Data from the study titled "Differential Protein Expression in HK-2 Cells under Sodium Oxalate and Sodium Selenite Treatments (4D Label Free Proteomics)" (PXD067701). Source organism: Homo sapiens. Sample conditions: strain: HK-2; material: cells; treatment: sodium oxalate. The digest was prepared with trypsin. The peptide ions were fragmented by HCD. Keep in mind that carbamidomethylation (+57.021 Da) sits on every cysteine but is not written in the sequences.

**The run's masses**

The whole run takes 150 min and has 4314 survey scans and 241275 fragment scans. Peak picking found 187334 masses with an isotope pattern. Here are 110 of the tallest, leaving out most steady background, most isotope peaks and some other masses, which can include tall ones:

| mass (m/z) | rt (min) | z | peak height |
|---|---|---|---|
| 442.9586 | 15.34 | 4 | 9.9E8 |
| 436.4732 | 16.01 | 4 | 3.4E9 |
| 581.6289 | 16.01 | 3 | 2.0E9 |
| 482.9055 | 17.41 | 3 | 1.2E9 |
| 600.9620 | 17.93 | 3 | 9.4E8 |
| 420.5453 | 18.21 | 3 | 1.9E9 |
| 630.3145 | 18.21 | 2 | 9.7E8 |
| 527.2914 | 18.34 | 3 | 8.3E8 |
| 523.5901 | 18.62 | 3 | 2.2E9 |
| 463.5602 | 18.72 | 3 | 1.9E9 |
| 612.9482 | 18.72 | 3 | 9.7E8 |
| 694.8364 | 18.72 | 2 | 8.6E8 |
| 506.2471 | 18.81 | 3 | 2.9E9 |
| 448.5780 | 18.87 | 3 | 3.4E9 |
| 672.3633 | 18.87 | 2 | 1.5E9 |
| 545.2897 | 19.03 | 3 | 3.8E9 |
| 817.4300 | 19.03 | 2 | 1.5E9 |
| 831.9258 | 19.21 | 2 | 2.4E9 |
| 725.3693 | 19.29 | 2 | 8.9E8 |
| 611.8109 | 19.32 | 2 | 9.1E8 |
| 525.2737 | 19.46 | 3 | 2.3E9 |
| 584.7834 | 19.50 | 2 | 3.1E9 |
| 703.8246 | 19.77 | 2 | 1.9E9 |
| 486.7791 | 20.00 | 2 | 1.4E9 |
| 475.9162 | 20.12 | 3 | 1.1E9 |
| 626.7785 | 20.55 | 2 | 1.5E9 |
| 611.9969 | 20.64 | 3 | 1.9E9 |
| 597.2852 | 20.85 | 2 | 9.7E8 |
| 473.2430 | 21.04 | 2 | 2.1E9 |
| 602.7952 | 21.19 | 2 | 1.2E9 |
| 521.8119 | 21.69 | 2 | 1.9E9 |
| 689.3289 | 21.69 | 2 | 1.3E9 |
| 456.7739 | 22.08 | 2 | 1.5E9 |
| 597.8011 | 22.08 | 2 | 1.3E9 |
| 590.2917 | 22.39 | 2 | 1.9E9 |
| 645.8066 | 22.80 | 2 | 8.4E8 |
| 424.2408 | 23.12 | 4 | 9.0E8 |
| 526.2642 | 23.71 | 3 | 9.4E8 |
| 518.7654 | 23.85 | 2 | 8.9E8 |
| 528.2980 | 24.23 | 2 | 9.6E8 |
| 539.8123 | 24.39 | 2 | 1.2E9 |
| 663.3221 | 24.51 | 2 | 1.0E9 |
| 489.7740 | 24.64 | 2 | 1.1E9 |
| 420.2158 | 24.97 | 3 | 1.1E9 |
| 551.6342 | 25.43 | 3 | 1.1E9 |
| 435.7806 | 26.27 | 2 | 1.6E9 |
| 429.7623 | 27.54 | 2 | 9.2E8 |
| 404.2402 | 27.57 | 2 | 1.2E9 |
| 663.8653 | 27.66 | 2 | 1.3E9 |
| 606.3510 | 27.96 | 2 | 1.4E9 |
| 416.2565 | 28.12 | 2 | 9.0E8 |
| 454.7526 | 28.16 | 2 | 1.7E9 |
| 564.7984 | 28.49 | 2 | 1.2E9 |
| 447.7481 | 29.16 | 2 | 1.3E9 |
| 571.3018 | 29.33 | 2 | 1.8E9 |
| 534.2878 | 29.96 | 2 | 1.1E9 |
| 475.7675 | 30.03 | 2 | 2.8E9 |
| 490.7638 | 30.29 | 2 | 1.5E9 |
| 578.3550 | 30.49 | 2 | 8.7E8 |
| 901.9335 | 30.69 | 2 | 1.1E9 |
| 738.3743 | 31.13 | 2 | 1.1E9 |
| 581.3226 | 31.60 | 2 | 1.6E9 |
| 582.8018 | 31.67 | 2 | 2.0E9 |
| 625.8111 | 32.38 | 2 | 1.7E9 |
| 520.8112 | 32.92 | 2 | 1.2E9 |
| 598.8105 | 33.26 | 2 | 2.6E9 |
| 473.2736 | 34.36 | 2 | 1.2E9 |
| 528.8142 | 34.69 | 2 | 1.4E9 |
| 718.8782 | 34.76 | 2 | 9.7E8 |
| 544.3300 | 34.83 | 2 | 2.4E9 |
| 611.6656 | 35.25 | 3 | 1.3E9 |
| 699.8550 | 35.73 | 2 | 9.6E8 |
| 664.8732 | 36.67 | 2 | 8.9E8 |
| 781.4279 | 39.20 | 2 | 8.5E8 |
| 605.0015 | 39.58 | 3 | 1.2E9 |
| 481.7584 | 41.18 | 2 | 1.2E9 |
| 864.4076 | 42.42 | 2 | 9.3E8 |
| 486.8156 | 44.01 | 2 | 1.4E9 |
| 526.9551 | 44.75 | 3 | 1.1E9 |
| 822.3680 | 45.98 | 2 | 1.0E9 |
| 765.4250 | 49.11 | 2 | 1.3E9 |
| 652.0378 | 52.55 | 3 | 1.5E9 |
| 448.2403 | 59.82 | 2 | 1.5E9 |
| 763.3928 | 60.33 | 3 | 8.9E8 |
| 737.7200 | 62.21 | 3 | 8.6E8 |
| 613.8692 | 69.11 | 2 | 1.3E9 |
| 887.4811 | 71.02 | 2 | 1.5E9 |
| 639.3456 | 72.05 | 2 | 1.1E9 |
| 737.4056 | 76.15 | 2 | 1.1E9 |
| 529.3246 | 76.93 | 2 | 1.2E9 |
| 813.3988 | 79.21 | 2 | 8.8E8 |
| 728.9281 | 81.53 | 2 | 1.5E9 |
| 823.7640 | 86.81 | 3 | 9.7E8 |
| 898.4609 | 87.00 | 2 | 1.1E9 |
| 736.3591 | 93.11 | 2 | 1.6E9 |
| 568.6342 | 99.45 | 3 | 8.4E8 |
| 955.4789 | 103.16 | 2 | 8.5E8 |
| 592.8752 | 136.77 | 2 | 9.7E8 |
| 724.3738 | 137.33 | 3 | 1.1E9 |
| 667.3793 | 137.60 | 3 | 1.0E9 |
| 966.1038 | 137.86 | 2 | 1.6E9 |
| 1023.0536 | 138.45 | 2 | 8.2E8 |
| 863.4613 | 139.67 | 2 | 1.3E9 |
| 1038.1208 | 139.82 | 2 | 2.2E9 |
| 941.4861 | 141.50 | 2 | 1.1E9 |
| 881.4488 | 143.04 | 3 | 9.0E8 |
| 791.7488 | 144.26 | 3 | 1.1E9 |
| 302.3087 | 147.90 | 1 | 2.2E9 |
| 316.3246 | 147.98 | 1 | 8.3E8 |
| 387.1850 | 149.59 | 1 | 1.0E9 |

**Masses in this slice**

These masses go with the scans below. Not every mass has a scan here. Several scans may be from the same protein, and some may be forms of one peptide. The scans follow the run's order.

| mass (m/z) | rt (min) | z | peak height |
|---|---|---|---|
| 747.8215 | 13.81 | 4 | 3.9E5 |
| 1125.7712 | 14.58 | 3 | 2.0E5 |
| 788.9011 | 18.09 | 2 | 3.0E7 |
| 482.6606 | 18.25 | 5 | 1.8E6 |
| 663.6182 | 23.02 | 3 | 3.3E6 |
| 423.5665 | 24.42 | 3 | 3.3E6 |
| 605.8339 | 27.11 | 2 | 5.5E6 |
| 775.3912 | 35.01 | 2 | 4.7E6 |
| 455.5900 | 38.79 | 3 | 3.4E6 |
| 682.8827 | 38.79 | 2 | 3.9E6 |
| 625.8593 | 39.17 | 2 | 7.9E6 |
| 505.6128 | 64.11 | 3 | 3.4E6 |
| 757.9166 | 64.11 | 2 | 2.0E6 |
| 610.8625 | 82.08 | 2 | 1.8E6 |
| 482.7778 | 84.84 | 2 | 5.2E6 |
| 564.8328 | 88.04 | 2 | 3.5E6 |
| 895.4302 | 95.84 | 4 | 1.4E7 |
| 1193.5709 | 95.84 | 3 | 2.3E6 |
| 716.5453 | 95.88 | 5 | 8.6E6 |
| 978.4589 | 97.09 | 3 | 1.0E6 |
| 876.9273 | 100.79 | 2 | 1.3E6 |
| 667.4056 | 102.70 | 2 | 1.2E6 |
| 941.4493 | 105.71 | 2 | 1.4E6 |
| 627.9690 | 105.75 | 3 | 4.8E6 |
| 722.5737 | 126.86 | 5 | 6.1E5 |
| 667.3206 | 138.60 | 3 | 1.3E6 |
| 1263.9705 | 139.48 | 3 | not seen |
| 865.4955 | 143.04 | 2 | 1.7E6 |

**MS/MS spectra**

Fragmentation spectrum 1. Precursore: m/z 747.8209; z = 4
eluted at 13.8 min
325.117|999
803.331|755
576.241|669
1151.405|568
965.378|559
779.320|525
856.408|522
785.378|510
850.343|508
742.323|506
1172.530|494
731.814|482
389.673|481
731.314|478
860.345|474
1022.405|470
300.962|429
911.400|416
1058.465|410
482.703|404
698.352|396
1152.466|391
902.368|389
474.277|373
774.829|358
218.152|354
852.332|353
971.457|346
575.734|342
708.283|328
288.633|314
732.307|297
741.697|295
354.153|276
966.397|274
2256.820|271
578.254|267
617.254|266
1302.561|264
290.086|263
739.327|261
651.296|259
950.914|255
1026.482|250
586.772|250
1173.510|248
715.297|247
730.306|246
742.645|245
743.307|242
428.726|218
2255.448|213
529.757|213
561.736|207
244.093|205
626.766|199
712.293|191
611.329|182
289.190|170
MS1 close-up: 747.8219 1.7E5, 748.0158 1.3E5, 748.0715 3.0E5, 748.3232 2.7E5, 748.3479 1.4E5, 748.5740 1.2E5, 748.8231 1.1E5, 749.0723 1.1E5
Best hit: QAGEAHMAADGETNGSCENSDASSHANAAK, probability 90%
Protein: Histone-lysine N-methyltransferase EHMT1 (EHMT1, Q9H9B1)
Peaks accounted for: y2 = 218.152, int EN = 244.093, b6-18^2+ = 288.633, y3 = 289.190, b7-18^2+ = 354.153, b8-18^2+ = 389.673, y9^2+ = 428.726, y5 = 474.277, b10-18^2+ = 482.703, y11^2+ = 529.757, b12-18^2+ = 575.734, y12-17^2+ = 578.254, y12^2+ = 586.772, y6 = 611.329, y13^2+ = 651.296, y7 = 698.352, b7-17 = 708.283, b15-17^2+ = 712.293, y14^2+ = 731.314, y14^2+ isotope = 731.814, parent-18^4+ = 743.307, y15^2+ = 774.829, b8-17 = 779.320, y8 = 785.378, y16^2+ = 803.331, b9-17 = 850.343, y17^2+ = 860.345, y18-17^2+ = 902.368, b10-17 = 965.378, y19-18^2+ = 966.397, y10 = 971.457, b11-17 = 1022.405, y11 = 1058.465, y12 = 1172.530

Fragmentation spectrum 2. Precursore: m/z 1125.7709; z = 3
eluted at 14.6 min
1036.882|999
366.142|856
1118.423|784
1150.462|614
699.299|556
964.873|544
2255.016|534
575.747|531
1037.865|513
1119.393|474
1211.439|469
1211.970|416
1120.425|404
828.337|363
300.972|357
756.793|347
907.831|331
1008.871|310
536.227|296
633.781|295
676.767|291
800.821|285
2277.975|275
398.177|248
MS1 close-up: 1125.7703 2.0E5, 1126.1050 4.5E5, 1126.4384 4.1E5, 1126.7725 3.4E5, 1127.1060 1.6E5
Best hit: no reliable match

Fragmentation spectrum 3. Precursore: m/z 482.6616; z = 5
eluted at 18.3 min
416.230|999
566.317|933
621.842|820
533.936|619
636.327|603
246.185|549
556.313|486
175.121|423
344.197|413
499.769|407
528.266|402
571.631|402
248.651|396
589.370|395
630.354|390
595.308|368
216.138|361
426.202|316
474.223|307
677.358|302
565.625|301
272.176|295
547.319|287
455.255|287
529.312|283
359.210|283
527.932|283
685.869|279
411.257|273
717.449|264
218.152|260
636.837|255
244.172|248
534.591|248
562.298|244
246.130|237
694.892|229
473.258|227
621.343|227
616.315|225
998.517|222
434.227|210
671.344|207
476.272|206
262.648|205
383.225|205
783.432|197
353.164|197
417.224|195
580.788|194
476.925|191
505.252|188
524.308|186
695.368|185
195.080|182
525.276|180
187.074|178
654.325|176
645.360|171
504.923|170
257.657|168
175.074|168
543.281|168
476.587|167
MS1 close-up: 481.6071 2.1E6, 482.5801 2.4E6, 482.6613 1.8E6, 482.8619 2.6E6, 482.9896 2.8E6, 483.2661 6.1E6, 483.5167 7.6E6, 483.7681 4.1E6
Best hit: GVHTGSSRPPAPSSHGSLAPLGPSR, probability 70%
Protein: PHD and RING finger domain-containing protein 1 (PHRF1, Q9P1Y6), if the peptide is right
Peaks accounted for: y1 = 175.121, y3 = 359.210, y4 = 416.230, b5-18 = 434.227, b16^3+ = 504.923, y5 = 529.312, b17^3+ = 533.936, b18^3+ = 571.631, b19^3+ = 595.308, b13^2+ = 616.315

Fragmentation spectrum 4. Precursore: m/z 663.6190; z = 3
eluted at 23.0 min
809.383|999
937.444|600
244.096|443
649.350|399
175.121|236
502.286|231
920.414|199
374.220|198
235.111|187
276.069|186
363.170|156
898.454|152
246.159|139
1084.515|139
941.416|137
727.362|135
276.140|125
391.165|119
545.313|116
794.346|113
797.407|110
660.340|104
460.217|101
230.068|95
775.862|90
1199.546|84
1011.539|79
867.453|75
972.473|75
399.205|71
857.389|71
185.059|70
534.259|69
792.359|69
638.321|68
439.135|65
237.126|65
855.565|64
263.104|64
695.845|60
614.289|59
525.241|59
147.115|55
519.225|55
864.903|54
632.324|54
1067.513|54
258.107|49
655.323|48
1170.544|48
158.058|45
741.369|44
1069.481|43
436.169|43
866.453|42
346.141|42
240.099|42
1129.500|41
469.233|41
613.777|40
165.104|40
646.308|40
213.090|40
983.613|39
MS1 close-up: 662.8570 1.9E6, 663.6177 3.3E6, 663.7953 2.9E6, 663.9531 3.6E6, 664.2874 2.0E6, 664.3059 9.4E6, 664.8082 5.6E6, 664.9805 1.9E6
Best hit: CDYCDTYLTHDSPSVR, probability 99%
Protein: U1 small nuclear ribonucleoprotein C (SNRPC, P09234)
Peaks accounted for: y1 = 175.121, b2 = 276.069, y7^2+ = 399.205, b3 = 439.135, y5 = 545.313, y6 = 660.340, y12^2+ = 695.845, y13^2+ = 775.862, y7 = 797.407, y14^2+ = 857.389, y8 = 898.454, y9 = 1011.539

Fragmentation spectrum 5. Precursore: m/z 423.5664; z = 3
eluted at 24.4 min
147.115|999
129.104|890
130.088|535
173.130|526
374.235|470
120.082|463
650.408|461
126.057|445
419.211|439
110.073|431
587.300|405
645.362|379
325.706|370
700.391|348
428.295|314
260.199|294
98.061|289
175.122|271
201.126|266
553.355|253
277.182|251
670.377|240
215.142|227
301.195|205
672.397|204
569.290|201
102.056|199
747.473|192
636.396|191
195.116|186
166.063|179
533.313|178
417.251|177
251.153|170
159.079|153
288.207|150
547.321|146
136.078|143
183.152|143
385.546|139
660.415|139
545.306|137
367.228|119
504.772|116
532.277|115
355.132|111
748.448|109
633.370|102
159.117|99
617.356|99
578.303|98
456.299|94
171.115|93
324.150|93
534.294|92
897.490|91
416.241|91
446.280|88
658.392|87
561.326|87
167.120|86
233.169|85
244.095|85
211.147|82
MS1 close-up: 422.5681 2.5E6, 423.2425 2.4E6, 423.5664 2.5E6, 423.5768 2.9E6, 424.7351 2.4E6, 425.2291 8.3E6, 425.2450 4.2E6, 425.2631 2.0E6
Best hit: IEENLHCIIK, probability 99%
Protein: Nuclear cap-binding protein subunit 1 (NCBP1, Q09161)
Peaks accounted for: immonium E = 102.056, immonium H = 110.073, y1-18 = 129.104, y1-17 = 130.088, y1 = 147.115, a2 = 215.142, y2 = 260.199, y8-18^2+ = 504.772, y4 = 533.313, y9-18^2+ = 569.290, y9^2+ = 578.303, y5 = 670.377, y7 = 897.490

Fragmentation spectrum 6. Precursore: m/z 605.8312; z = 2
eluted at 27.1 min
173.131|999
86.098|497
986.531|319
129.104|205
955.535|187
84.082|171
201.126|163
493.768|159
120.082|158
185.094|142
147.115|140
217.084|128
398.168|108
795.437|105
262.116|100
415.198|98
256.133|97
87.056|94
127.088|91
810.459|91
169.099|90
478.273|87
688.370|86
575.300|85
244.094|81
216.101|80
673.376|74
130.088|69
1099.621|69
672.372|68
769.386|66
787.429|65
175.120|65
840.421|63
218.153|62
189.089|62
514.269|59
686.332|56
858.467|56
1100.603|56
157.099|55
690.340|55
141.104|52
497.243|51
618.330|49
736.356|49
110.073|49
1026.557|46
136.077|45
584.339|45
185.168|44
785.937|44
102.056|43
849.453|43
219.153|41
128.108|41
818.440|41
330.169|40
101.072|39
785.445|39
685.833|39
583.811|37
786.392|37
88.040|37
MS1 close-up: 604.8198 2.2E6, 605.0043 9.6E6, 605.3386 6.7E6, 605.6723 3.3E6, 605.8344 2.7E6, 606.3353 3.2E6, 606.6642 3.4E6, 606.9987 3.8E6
Best hit: SPAPAVLAEEAR, probability 90%
Protein: Isoform 2 of NADH dehydrogenase [ubiquinone] flavoprotein 3, mitochondrial (NDUFV3, P56181-2)
Peaks accounted for: immonium L/I = 86.098, immonium E = 102.056, a2 = 157.099, y1 = 175.120, b2 = 185.094, b3 = 256.133, y9^2+ = 478.273, y6 = 688.370, y7 = 787.429, b9-18 = 818.440, y8 = 858.467, y9 = 955.535, y10 = 1026.557

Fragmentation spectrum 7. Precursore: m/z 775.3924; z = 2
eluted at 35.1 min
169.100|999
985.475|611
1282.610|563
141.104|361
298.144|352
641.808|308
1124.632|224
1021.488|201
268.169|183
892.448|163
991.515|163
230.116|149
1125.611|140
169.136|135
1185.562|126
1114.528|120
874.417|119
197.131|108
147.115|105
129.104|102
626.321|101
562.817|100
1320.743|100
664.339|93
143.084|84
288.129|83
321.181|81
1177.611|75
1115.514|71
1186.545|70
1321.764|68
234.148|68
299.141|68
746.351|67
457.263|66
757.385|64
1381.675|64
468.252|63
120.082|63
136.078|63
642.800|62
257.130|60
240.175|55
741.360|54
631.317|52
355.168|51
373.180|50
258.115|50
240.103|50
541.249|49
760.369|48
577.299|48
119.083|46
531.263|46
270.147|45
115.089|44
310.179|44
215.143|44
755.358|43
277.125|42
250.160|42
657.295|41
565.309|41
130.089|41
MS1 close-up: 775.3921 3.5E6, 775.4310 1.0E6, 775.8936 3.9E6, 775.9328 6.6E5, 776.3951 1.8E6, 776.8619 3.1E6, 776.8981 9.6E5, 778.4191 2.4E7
Best hit: APVPAEPFDNTTYK, probability 99%
Protein: Isoform 2 of NADH dehydrogenase [ubiquinone] flavoprotein 3, mitochondrial (NDUFV3, P56181-2) (or a close relative)
Peaks accounted for: immonium F = 120.082, y1-18 = 129.104, y1-17 = 130.089, immonium Y = 136.078, a2 = 141.104, y1 = 147.115, b2 = 169.100, int PV-28 = 169.136, int PV = 197.131, a3 = 240.175, b3-18 = 250.160, b3 = 268.169, int PAE = 298.144, y2 = 310.179, b6 = 565.309, y5 = 626.321, y11^2+ = 641.808, int PAEPFD = 657.295, y6 = 741.360, y8 = 985.475, b10-17 = 1021.488, y9 = 1114.528, y10 = 1185.562, y11 = 1282.610, y12 = 1381.675

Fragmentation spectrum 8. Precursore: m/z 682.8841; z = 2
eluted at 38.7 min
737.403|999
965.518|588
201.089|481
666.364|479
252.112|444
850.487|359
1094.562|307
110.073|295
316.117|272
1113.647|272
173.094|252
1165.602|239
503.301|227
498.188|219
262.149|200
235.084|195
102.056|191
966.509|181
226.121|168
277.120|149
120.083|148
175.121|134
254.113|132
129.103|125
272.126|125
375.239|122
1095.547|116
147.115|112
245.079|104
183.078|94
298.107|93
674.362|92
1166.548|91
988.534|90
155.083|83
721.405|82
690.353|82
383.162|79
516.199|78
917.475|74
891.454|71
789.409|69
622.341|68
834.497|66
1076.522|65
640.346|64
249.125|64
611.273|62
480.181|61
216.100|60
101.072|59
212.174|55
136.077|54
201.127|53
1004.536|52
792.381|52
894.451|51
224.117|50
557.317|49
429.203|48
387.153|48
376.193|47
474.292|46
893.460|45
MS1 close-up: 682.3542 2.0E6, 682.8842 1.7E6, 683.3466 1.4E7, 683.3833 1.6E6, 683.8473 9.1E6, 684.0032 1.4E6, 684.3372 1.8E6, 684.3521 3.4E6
Best hit: NHPQMIAVLVDK, probability 90%
Protein: Nuclear cap-binding protein subunit 1 (NCBP1, Q09161)
Peaks accounted for: immonium Q = 101.072, immonium H = 110.073, y1-18 = 129.103, y1 = 147.115, a2 = 224.117, b2-17 = 235.084, b2 = 252.112, y4 = 474.292, y10^2+ = 557.317, parent-17^2+ = 674.362, b7 = 792.381, b8 = 891.454, b9 = 1004.536, y10 = 1113.647

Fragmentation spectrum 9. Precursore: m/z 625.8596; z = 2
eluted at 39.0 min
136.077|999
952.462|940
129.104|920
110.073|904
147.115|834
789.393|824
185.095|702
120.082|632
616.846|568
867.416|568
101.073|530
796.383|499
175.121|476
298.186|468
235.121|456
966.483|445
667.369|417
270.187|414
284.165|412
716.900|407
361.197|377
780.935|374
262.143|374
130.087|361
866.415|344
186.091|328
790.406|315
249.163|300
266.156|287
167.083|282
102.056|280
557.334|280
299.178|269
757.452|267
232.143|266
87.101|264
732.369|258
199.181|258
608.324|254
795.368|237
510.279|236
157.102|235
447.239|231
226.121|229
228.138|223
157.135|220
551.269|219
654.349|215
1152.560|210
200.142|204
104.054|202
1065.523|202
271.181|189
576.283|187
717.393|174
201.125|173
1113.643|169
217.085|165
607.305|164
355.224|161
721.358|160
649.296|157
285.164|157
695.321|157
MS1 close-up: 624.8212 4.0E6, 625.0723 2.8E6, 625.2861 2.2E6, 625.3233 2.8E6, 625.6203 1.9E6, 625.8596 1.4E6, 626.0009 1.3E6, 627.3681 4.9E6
Best hit: HPQMIAVLVDK, probability 80%
Protein: Nuclear cap-binding protein subunit 1 (NCBP1, Q09161), if the peptide is right
Peaks accounted for: immonium Q = 101.073, immonium M = 104.054, immonium H = 110.073, y1-18 = 129.104, y1-17 = 130.087, y1 = 147.115, b2 = 235.121, y2 = 262.143, y10^2+ = 557.334, b5 = 607.305, parent-18^2+ = 616.846, y10 = 1113.643

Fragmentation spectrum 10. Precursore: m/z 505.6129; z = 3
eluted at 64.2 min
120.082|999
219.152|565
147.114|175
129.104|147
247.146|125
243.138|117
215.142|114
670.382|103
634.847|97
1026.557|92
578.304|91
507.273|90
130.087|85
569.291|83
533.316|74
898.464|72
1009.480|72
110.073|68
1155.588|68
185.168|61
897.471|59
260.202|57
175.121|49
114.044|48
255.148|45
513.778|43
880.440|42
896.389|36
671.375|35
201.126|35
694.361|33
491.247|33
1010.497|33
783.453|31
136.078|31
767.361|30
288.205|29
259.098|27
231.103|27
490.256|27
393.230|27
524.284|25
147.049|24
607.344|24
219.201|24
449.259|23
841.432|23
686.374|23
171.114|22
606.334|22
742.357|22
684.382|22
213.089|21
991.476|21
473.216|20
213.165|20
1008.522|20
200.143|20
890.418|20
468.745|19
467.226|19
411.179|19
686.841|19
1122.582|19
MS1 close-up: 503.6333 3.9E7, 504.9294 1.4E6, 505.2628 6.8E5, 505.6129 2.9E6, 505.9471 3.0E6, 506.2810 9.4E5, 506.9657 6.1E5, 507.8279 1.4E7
Compared with scan 5, this peptide measures about 246.14 Da heavier. Shared peaks include that scan's y1, y2, y4, y5 and y9^2+.
Best hit: FVIEENLHCIIK, probability 99%
Protein: Nuclear cap-binding protein subunit 1 (NCBP1, Q09161)
Peaks accounted for: immonium H = 110.073, immonium F = 120.082, y1-18 = 129.104, y1-17 = 130.087, y1 = 147.114, int IE-28 = 215.142, a2 = 219.152, int IE = 243.138, b2 = 247.146, int EE = 259.098, y2 = 260.202, y7^2+ = 449.259, y8^2+ = 513.778, y4 = 533.316, y9-18^2+ = 569.291, y9^2+ = 578.304, y10^2+ = 634.847, y5 = 670.382, y11^2+ = 684.382, y6 = 783.453, y8-18 = 1008.522, y8 = 1026.557, y9 = 1155.588

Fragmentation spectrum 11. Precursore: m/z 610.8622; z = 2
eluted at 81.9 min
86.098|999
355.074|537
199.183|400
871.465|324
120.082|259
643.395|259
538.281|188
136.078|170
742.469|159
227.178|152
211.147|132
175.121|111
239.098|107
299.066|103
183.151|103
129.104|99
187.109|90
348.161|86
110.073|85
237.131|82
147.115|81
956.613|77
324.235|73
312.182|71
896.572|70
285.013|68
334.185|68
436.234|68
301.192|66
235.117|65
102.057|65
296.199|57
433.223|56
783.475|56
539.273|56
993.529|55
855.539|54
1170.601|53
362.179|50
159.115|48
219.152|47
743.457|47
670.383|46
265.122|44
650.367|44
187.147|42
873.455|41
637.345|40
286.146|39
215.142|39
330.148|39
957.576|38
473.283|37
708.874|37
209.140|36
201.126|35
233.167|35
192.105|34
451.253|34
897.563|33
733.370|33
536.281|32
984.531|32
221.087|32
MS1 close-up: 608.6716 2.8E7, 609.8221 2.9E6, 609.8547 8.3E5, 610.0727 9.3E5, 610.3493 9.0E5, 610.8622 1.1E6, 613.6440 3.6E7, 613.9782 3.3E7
Best hit: YTTLVGLLNAR, probability 85%
Protein: Nuclear cap-binding protein subunit 1 (NCBP1, Q09161)
Peaks accounted for: immonium L/I = 86.098, immonium Y = 136.078, y1 = 175.121, b2 = 265.122, b3-18 = 348.161, y4 = 473.283, y6 = 643.395, y7 = 742.469, y8 = 855.539, y9 = 956.613

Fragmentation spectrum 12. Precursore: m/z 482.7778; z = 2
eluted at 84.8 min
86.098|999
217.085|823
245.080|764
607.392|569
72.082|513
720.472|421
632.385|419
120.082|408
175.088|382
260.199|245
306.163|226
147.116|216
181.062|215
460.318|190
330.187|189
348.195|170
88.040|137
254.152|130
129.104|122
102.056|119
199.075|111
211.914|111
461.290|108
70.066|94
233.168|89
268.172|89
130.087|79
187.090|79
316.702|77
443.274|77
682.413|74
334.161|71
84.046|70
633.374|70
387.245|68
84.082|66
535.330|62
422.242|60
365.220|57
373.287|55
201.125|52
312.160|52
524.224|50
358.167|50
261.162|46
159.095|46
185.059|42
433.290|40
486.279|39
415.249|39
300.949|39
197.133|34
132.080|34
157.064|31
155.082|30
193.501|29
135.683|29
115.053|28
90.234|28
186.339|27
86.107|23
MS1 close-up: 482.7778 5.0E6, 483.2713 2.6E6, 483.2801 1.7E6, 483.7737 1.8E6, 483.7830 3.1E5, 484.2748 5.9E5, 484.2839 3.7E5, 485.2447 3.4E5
Best hit: DEIFSILK, probability 99%
Protein: Nuclear cap-binding protein subunit 1 (NCBP1, Q09161)
Peaks accounted for: immonium E-18 = 84.046, immonium K-17 = 84.082, immonium L/I = 86.098, a1 = 88.040, immonium E = 102.056, immonium F = 120.082, y1-18 = 129.104, y1-17 = 130.087, y1 = 147.116, int SI = 201.125, a2 = 217.085, int IF-28 = 233.168, b2 = 245.080, y2 = 260.199, int IF = 261.162, int IFS-18 = 330.187, int IFS = 348.195, b3 = 358.167, y3 = 373.287, y4 = 460.318, y5 = 607.392, y6 = 720.472

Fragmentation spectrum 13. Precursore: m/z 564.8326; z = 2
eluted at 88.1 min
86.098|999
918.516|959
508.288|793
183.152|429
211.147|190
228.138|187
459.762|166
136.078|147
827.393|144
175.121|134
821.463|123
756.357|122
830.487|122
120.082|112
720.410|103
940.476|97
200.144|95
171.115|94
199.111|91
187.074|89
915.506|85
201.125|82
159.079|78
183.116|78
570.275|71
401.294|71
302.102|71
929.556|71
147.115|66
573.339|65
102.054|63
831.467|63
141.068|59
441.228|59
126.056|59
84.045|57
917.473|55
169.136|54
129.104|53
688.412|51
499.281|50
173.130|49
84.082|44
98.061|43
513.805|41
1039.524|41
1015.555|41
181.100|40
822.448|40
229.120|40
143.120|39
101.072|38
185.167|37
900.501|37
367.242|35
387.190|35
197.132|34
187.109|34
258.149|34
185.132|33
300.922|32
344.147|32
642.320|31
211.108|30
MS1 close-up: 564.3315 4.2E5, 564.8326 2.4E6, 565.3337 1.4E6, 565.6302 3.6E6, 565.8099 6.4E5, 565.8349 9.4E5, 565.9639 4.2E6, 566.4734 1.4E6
Best hit: LPPTFGDLLR, probability 99%
Protein: Cocaine esterase (CES2, O00748)
Peaks accounted for: immonium L/I = 86.098, immonium F = 120.082, int PT-28 = 171.115, y1 = 175.121, int PT-18 = 181.100, a2 = 183.152, int PT = 199.111, int DL-28 = 201.125, b2 = 211.147, int DL = 229.120, y3 = 401.294, y8^2+ = 459.762, y9-18^2+ = 499.281, y9^2+ = 508.288, y5 = 573.339, y6 = 720.410, y7 = 821.463, y8-18 = 900.501, y8 = 918.516

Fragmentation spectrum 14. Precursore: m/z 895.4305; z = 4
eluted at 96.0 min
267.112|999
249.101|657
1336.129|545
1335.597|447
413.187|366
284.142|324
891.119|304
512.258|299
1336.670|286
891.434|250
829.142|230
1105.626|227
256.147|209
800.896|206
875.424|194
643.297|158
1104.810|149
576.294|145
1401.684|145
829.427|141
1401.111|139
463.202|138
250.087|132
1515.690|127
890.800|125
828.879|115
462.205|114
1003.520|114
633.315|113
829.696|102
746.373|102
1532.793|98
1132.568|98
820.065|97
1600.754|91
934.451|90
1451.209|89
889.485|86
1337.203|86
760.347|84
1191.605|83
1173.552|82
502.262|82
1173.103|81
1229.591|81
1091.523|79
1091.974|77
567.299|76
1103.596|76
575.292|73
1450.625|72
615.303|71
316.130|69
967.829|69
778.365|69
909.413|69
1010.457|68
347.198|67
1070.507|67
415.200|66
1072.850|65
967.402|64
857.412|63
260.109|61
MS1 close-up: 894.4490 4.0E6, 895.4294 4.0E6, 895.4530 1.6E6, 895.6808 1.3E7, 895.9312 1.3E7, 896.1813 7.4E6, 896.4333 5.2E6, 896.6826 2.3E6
Best hit: EHPWEVMPDLYFYRDPEEIEKEEQAAAEK, probability 90%
Protein: Small ribosomal subunit protein uS2 (RPSA, P08865) (or a close relative)
Peaks accounted for: b2-18 = 249.101, b2 = 267.112, y3 = 347.198, int PWE = 413.187, int WEV = 415.200, y9^2+ = 502.262, int PWEV = 512.258, int PWEVM = 643.297, y7 = 746.373, b6-18 = 760.347, b6 = 778.365, y14^2+ = 800.896, y20^3+ = 820.065, y8-18 = 857.412, y8 = 875.424, b7 = 909.413, y23^3+ = 934.451, y9 = 1003.520, y25^3+ = 1010.457, y18^2+ = 1091.523, y10 = 1132.568, y20^2+ = 1229.591, y14 = 1600.754

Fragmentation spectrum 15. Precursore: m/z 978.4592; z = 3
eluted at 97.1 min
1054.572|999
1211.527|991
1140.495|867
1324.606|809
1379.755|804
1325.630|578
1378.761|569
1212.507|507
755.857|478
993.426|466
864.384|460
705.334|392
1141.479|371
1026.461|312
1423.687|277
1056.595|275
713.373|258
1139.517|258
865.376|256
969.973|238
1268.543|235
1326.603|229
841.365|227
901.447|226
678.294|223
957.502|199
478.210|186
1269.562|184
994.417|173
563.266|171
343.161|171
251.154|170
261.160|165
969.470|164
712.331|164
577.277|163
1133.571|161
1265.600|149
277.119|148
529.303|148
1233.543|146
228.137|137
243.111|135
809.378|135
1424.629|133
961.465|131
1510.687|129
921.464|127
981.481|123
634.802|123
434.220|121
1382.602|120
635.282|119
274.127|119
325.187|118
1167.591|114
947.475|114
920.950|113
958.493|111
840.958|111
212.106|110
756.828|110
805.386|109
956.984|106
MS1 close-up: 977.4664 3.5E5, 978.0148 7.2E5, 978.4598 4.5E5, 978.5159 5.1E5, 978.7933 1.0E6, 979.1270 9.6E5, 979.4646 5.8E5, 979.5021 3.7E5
Best hit: LHACTEEGQLENQVIAFEWDEMQR, probability 99%
Protein: Sorting nexin-27 (SNX27, Q96L92)
Peaks accounted for: b2 = 251.154, y3 = 434.220, y4 = 563.266, y5 = 678.294, y11^2+ = 712.331, b14^2+ = 805.386, b7 = 841.365, y6 = 864.384, y7 = 993.426, b18-18^2+ = 1026.461, b10 = 1139.517, y8 = 1140.495, y9 = 1211.527, b11 = 1268.543, y10 = 1324.606, b12 = 1382.602, y11 = 1423.687, b13 = 1510.687

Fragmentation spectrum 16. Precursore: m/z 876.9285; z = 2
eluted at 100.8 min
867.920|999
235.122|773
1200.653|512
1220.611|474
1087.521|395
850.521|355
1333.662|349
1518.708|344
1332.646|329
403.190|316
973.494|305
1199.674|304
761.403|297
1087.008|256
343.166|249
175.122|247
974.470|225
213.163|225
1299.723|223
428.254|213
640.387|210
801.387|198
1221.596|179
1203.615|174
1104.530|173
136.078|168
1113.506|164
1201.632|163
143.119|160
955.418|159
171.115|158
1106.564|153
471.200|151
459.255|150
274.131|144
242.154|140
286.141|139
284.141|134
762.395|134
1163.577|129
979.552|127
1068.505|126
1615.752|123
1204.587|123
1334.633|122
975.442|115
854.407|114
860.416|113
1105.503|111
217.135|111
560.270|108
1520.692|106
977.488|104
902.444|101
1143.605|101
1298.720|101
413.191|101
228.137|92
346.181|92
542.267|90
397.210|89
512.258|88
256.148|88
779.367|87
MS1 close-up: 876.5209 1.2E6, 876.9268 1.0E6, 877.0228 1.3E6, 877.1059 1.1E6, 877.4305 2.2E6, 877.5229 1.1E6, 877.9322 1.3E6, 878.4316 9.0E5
Best hit: HPWEVMPDLYFYR, probability 99%
Protein: Small ribosomal subunit protein uS2 (RPSA, P08865) (or a close relative)
Peaks accounted for: immonium Y = 136.078, y1 = 175.122, b2 = 235.122, b3-18 = 403.190, int PWEV = 512.258, y5 = 761.403, parent-18^2+ = 867.920, y7 = 973.494, b9-18 = 1087.521, y8 = 1104.530, b9 = 1105.503, y9 = 1203.615, y10 = 1332.646, y11 = 1518.708, y12 = 1615.752

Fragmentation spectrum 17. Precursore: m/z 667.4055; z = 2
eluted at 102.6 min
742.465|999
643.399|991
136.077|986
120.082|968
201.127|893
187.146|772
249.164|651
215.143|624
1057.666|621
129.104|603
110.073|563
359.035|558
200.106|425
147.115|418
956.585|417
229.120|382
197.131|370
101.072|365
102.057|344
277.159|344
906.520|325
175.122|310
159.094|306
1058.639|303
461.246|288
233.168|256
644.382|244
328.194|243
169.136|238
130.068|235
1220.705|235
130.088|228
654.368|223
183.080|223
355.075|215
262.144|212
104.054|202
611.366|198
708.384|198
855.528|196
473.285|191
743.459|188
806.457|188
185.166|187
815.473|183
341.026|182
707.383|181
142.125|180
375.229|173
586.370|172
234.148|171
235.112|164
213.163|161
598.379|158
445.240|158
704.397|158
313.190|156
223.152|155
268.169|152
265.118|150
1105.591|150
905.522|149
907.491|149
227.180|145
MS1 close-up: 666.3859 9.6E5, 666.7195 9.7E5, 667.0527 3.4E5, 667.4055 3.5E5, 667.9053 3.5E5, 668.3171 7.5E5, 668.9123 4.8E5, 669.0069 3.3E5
Compared with scan 11, this peptide measures about 113.09 Da heavier. Shared peaks include scan 11's y1, y4, y6, y7 and y8.
Best hit: IYTTLVGLLNAR, probability 99%
Protein: Nuclear cap-binding protein subunit 1 (NCBP1, Q09161)
Peaks accounted for: immonium Y = 136.077, y1 = 175.122, a2 = 249.164, b2 = 277.159, b4-18 = 461.246, y4 = 473.285, y5 = 586.370, y6 = 643.399, y7 = 742.465, y8 = 855.528, y9 = 956.585, y11 = 1220.705

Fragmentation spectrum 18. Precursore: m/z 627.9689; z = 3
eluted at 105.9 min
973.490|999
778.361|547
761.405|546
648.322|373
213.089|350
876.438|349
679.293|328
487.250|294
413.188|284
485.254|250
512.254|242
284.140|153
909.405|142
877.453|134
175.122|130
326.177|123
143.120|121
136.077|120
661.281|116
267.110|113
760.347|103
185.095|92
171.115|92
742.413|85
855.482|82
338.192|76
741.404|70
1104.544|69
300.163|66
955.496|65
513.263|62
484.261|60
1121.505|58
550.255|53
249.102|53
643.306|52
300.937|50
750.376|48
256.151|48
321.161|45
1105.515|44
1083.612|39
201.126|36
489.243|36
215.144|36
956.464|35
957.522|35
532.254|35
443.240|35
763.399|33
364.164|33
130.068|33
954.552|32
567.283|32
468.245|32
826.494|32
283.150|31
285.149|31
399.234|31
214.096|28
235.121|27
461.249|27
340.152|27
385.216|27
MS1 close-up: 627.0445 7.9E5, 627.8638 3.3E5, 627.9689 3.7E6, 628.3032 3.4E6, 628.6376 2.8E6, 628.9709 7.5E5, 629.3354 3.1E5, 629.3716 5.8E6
Relative to scan 16, the neutral mass is about 129.04 Da heavier. Shared peaks include scan 16's y1, y5, y7 and y8. Shifted by that mass: that scan's b2 to 364.164 (b3 here).
Best hit: EHPWEVMPDLYFYR, probability 99%
Protein: Small ribosomal subunit protein uS2 (RPSA, P08865) (or a close relative)
Peaks accounted for: immonium Y = 136.077, y1 = 175.122, int PD-28 = 185.095, int PD = 213.089, int HP = 235.121, b2-18 = 249.102, b2 = 267.110, y2-17 = 321.161, int PDL = 326.177, y2 = 338.192, b5^2+ = 340.152, b3 = 364.164, int PWE = 413.188, y3 = 485.254, y7^2+ = 487.250, int PDLY = 489.243, int PWEV = 512.254, b4 = 550.255, y4 = 648.322, b5-18 = 661.281, b5 = 679.293, b6-18 = 760.347, y5 = 761.405, b6 = 778.361, y6 = 876.438, b7 = 909.405, y7-17 = 956.464, y7 = 973.490, y8 = 1104.544

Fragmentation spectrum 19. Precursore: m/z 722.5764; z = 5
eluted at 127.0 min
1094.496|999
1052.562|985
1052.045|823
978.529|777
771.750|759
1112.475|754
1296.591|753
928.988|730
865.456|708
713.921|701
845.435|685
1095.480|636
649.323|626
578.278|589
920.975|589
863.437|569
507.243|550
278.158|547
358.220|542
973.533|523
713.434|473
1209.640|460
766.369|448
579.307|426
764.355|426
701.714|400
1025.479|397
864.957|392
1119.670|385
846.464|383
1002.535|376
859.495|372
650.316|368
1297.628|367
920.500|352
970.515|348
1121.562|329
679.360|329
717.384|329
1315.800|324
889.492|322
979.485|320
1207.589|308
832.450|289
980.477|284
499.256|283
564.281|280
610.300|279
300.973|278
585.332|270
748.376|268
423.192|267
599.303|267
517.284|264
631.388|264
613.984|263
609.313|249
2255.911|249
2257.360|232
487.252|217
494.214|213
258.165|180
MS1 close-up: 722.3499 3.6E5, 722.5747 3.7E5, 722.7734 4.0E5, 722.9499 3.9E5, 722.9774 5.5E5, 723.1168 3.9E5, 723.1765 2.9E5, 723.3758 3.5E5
Best hit: SDLFFHDYSIAPLFVQENYIHVKPVAAGGDMK, probability 90%
Protein: Replication factor C subunit 1 (RFC1, P35251)
Peaks accounted for: y2 = 278.158, int PLF = 358.220, y10^2+ = 487.252, y6 = 578.278, b5 = 610.300, y19^3+ = 701.714, y8 = 748.376, y21^3+ = 771.750, y9 = 845.435, y16^2+ = 864.957, y16^2+ isotope = 865.456, y17^2+ = 928.988, y10 = 973.533, y18^2+ = 978.529, y19^2+ = 1052.045, b9 = 1112.475, y12 = 1209.640, b11 = 1296.591

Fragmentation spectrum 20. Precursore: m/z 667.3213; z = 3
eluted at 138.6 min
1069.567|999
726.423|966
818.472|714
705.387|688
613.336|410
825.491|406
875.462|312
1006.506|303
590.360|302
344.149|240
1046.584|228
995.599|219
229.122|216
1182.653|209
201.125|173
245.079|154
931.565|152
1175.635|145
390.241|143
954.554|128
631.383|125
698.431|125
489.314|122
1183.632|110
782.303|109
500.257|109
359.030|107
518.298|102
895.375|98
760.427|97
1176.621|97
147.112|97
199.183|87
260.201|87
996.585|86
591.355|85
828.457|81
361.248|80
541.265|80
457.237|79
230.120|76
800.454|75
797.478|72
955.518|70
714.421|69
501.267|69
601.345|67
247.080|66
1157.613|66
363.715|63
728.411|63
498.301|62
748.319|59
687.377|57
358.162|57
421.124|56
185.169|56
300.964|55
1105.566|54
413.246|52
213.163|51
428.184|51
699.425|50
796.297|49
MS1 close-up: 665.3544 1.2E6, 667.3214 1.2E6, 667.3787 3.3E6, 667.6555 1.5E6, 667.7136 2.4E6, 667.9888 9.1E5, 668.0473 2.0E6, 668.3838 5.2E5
Best hit: VFDCMELVMDELQGSVK, probability 90%
Protein: Kinetochore-associated protein DSN1 homolog (DSN1, Q9H410)
Peaks accounted for: y1 = 147.112, y4 = 390.241, y5-17 = 501.267, y5 = 518.298, y6 = 631.383, y7 = 760.427, b6 = 782.303, y8 = 875.462, b7 = 895.375, y9 = 1006.506, y10 = 1105.566

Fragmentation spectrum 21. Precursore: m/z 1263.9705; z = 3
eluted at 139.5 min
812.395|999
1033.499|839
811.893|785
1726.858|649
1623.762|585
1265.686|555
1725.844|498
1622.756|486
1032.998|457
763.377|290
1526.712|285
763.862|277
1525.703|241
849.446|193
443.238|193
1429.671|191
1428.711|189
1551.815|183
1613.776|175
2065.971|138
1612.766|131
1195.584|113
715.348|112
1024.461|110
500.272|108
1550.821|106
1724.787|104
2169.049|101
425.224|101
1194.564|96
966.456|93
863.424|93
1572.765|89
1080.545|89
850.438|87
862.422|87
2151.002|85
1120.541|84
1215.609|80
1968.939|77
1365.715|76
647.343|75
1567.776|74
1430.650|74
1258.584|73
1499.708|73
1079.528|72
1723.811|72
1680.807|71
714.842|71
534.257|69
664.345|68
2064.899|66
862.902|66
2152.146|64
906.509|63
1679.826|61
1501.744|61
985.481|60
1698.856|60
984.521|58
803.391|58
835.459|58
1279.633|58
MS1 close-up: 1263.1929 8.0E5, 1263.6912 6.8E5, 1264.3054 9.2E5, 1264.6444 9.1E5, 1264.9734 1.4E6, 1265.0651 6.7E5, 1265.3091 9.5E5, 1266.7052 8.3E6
Best hit: LAFDSILCEALQHNLPPFTPPPHTEDSVYPMPR, probability 90%
Protein: Nuclear cap-binding protein subunit 1 (NCBP1, Q09161)
Peaks accounted for: y7^2+ = 425.224, y4 = 500.272, b5 = 534.257, b6 = 647.343, y12^2+ = 714.842, y12^2+ isotope = 715.348, y14^2+ = 811.893, y14^2+ isotope = 812.395, y15^2+ = 862.422, b15^2+ = 863.424, y18^2+ = 1032.998, y18^2+ isotope = 1033.499, y19-18^2+ = 1080.545, b10 = 1120.541, y10 = 1194.564, b11-18 = 1215.609, y13 = 1525.703, y13 isotope = 1526.712, b14 = 1612.766, b14 isotope = 1613.776, y14 = 1622.756, y14 isotope = 1623.762, y15 = 1723.811, b15 = 1725.844, b15 isotope = 1726.858

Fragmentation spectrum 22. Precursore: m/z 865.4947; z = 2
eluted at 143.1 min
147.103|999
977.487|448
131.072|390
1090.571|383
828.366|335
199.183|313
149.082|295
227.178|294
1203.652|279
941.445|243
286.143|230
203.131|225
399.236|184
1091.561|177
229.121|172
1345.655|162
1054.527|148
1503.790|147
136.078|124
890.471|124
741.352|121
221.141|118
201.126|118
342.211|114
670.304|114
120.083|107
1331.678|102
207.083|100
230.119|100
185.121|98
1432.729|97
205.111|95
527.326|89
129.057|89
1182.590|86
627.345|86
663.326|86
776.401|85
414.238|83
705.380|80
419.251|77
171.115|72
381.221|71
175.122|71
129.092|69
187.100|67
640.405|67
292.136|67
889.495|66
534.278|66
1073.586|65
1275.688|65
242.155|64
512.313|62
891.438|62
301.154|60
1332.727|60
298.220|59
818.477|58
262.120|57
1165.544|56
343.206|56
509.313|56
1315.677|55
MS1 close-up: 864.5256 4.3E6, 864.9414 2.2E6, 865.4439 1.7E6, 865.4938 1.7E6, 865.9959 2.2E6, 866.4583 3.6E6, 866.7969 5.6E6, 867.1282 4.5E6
Best hit: LIATQLLSNLEDIMR, probability 99%
Protein: Adhesion G protein-coupled receptor E5 (ADGRE5, P48960)
Peaks accounted for: y1 = 175.122, a2 = 199.183, b2 = 227.178, b3 = 298.220, int ATQ = 301.154, int IATQ = 414.238, y3 = 419.251, b5-18 = 509.313, b5 = 527.326, y4 = 534.278, b6 = 640.405, y5 = 663.326, y6 = 776.401, y8 = 977.487, y9 = 1090.571, y10 = 1203.652, y11 = 1331.678, y12 = 1432.729, y13 = 1503.790

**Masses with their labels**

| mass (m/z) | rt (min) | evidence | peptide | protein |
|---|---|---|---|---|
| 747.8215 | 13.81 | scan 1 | QAGEAHMAADGETNGSCENSDASSHANAAK | EHMT1 |
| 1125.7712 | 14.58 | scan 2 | no label | - |
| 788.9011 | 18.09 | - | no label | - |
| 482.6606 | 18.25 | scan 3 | GVHTGSSRPPAPSSHGSLAPLGPSR (uncertain) | PHRF1, if the peptide is right |
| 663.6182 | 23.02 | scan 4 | CDYCDTYLTHDSPSVR | SNRPC |
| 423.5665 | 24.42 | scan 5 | IEENLHCIIK | NCBP1 |
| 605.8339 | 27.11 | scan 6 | SPAPAVLAEEAR | NDUFV3 |
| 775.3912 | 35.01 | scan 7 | APVPAEPFDNTTYK | NDUFV3 (or a close relative) |
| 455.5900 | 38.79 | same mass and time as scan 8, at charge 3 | NHPQMIAVLVDK | NCBP1 |
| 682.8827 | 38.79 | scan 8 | NHPQMIAVLVDK | NCBP1 |
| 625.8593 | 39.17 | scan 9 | HPQMIAVLVDK (uncertain) | NCBP1, if the peptide is right |
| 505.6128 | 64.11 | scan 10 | FVIEENLHCIIK | NCBP1 |
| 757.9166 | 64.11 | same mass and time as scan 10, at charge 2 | FVIEENLHCIIK | NCBP1 |
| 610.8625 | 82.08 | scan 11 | YTTLVGLLNAR | NCBP1 |
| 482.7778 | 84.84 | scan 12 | DEIFSILK | NCBP1 |
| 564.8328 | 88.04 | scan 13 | LPPTFGDLLR | CES2 |
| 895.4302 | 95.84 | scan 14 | EHPWEVMPDLYFYRDPEEIEKEEQAAAEK | RPSA (or a close relative) |
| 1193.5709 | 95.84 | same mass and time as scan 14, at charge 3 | EHPWEVMPDLYFYRDPEEIEKEEQAAAEK | RPSA (or a close relative) |
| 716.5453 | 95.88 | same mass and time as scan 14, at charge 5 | EHPWEVMPDLYFYRDPEEIEKEEQAAAEK | RPSA (or a close relative) |
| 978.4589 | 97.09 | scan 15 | LHACTEEGQLENQVIAFEWDEMQR | SNX27 |
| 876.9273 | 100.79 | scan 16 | HPWEVMPDLYFYR | RPSA (or a close relative) |
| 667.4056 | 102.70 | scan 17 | IYTTLVGLLNAR | NCBP1 |
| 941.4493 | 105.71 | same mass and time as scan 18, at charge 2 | EHPWEVMPDLYFYR | RPSA (or a close relative) |
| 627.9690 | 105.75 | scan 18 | EHPWEVMPDLYFYR | RPSA (or a close relative) |
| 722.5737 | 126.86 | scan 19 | SDLFFHDYSIAPLFVQENYIHVKPVAAGGDMK | RFC1 |
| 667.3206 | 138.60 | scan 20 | VFDCMELVMDELQGSVK | DSN1 |
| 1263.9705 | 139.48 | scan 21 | LAFDSILCEALQHNLPPFTPPPHTEDSVYPMPR | NCBP1 |
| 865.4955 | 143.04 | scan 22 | LIATQLLSNLEDIMR | ADGRE5 |

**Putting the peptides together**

- Scans 5, 8, 10, 11, 12, 17 and 21: 7 peptides of Nuclear cap-binding protein subunit 1 (NCBP1, Q09161). These scans cover residues 85-96, 254-286, 312-323, 515-522 and 596-607 of its 790 residues. Scan 9 may belong here too.
- Scans 6 and 7: 2 peptides of Isoform 2 of NADH dehydrogenase [ubiquinone] flavoprotein 3, mitochondrial (NDUFV3, P56181-2). These scans cover residues 306-317 and 424-437 of its 473 residues. 1 of the peptides could also come from a close relative.
- Scans 14, 16 and 18: 3 peptides of Small ribosomal subunit protein uS2 (RPSA, P08865). These scans cover residues 192-220 of its 295 residues. Each could also come from a close relative.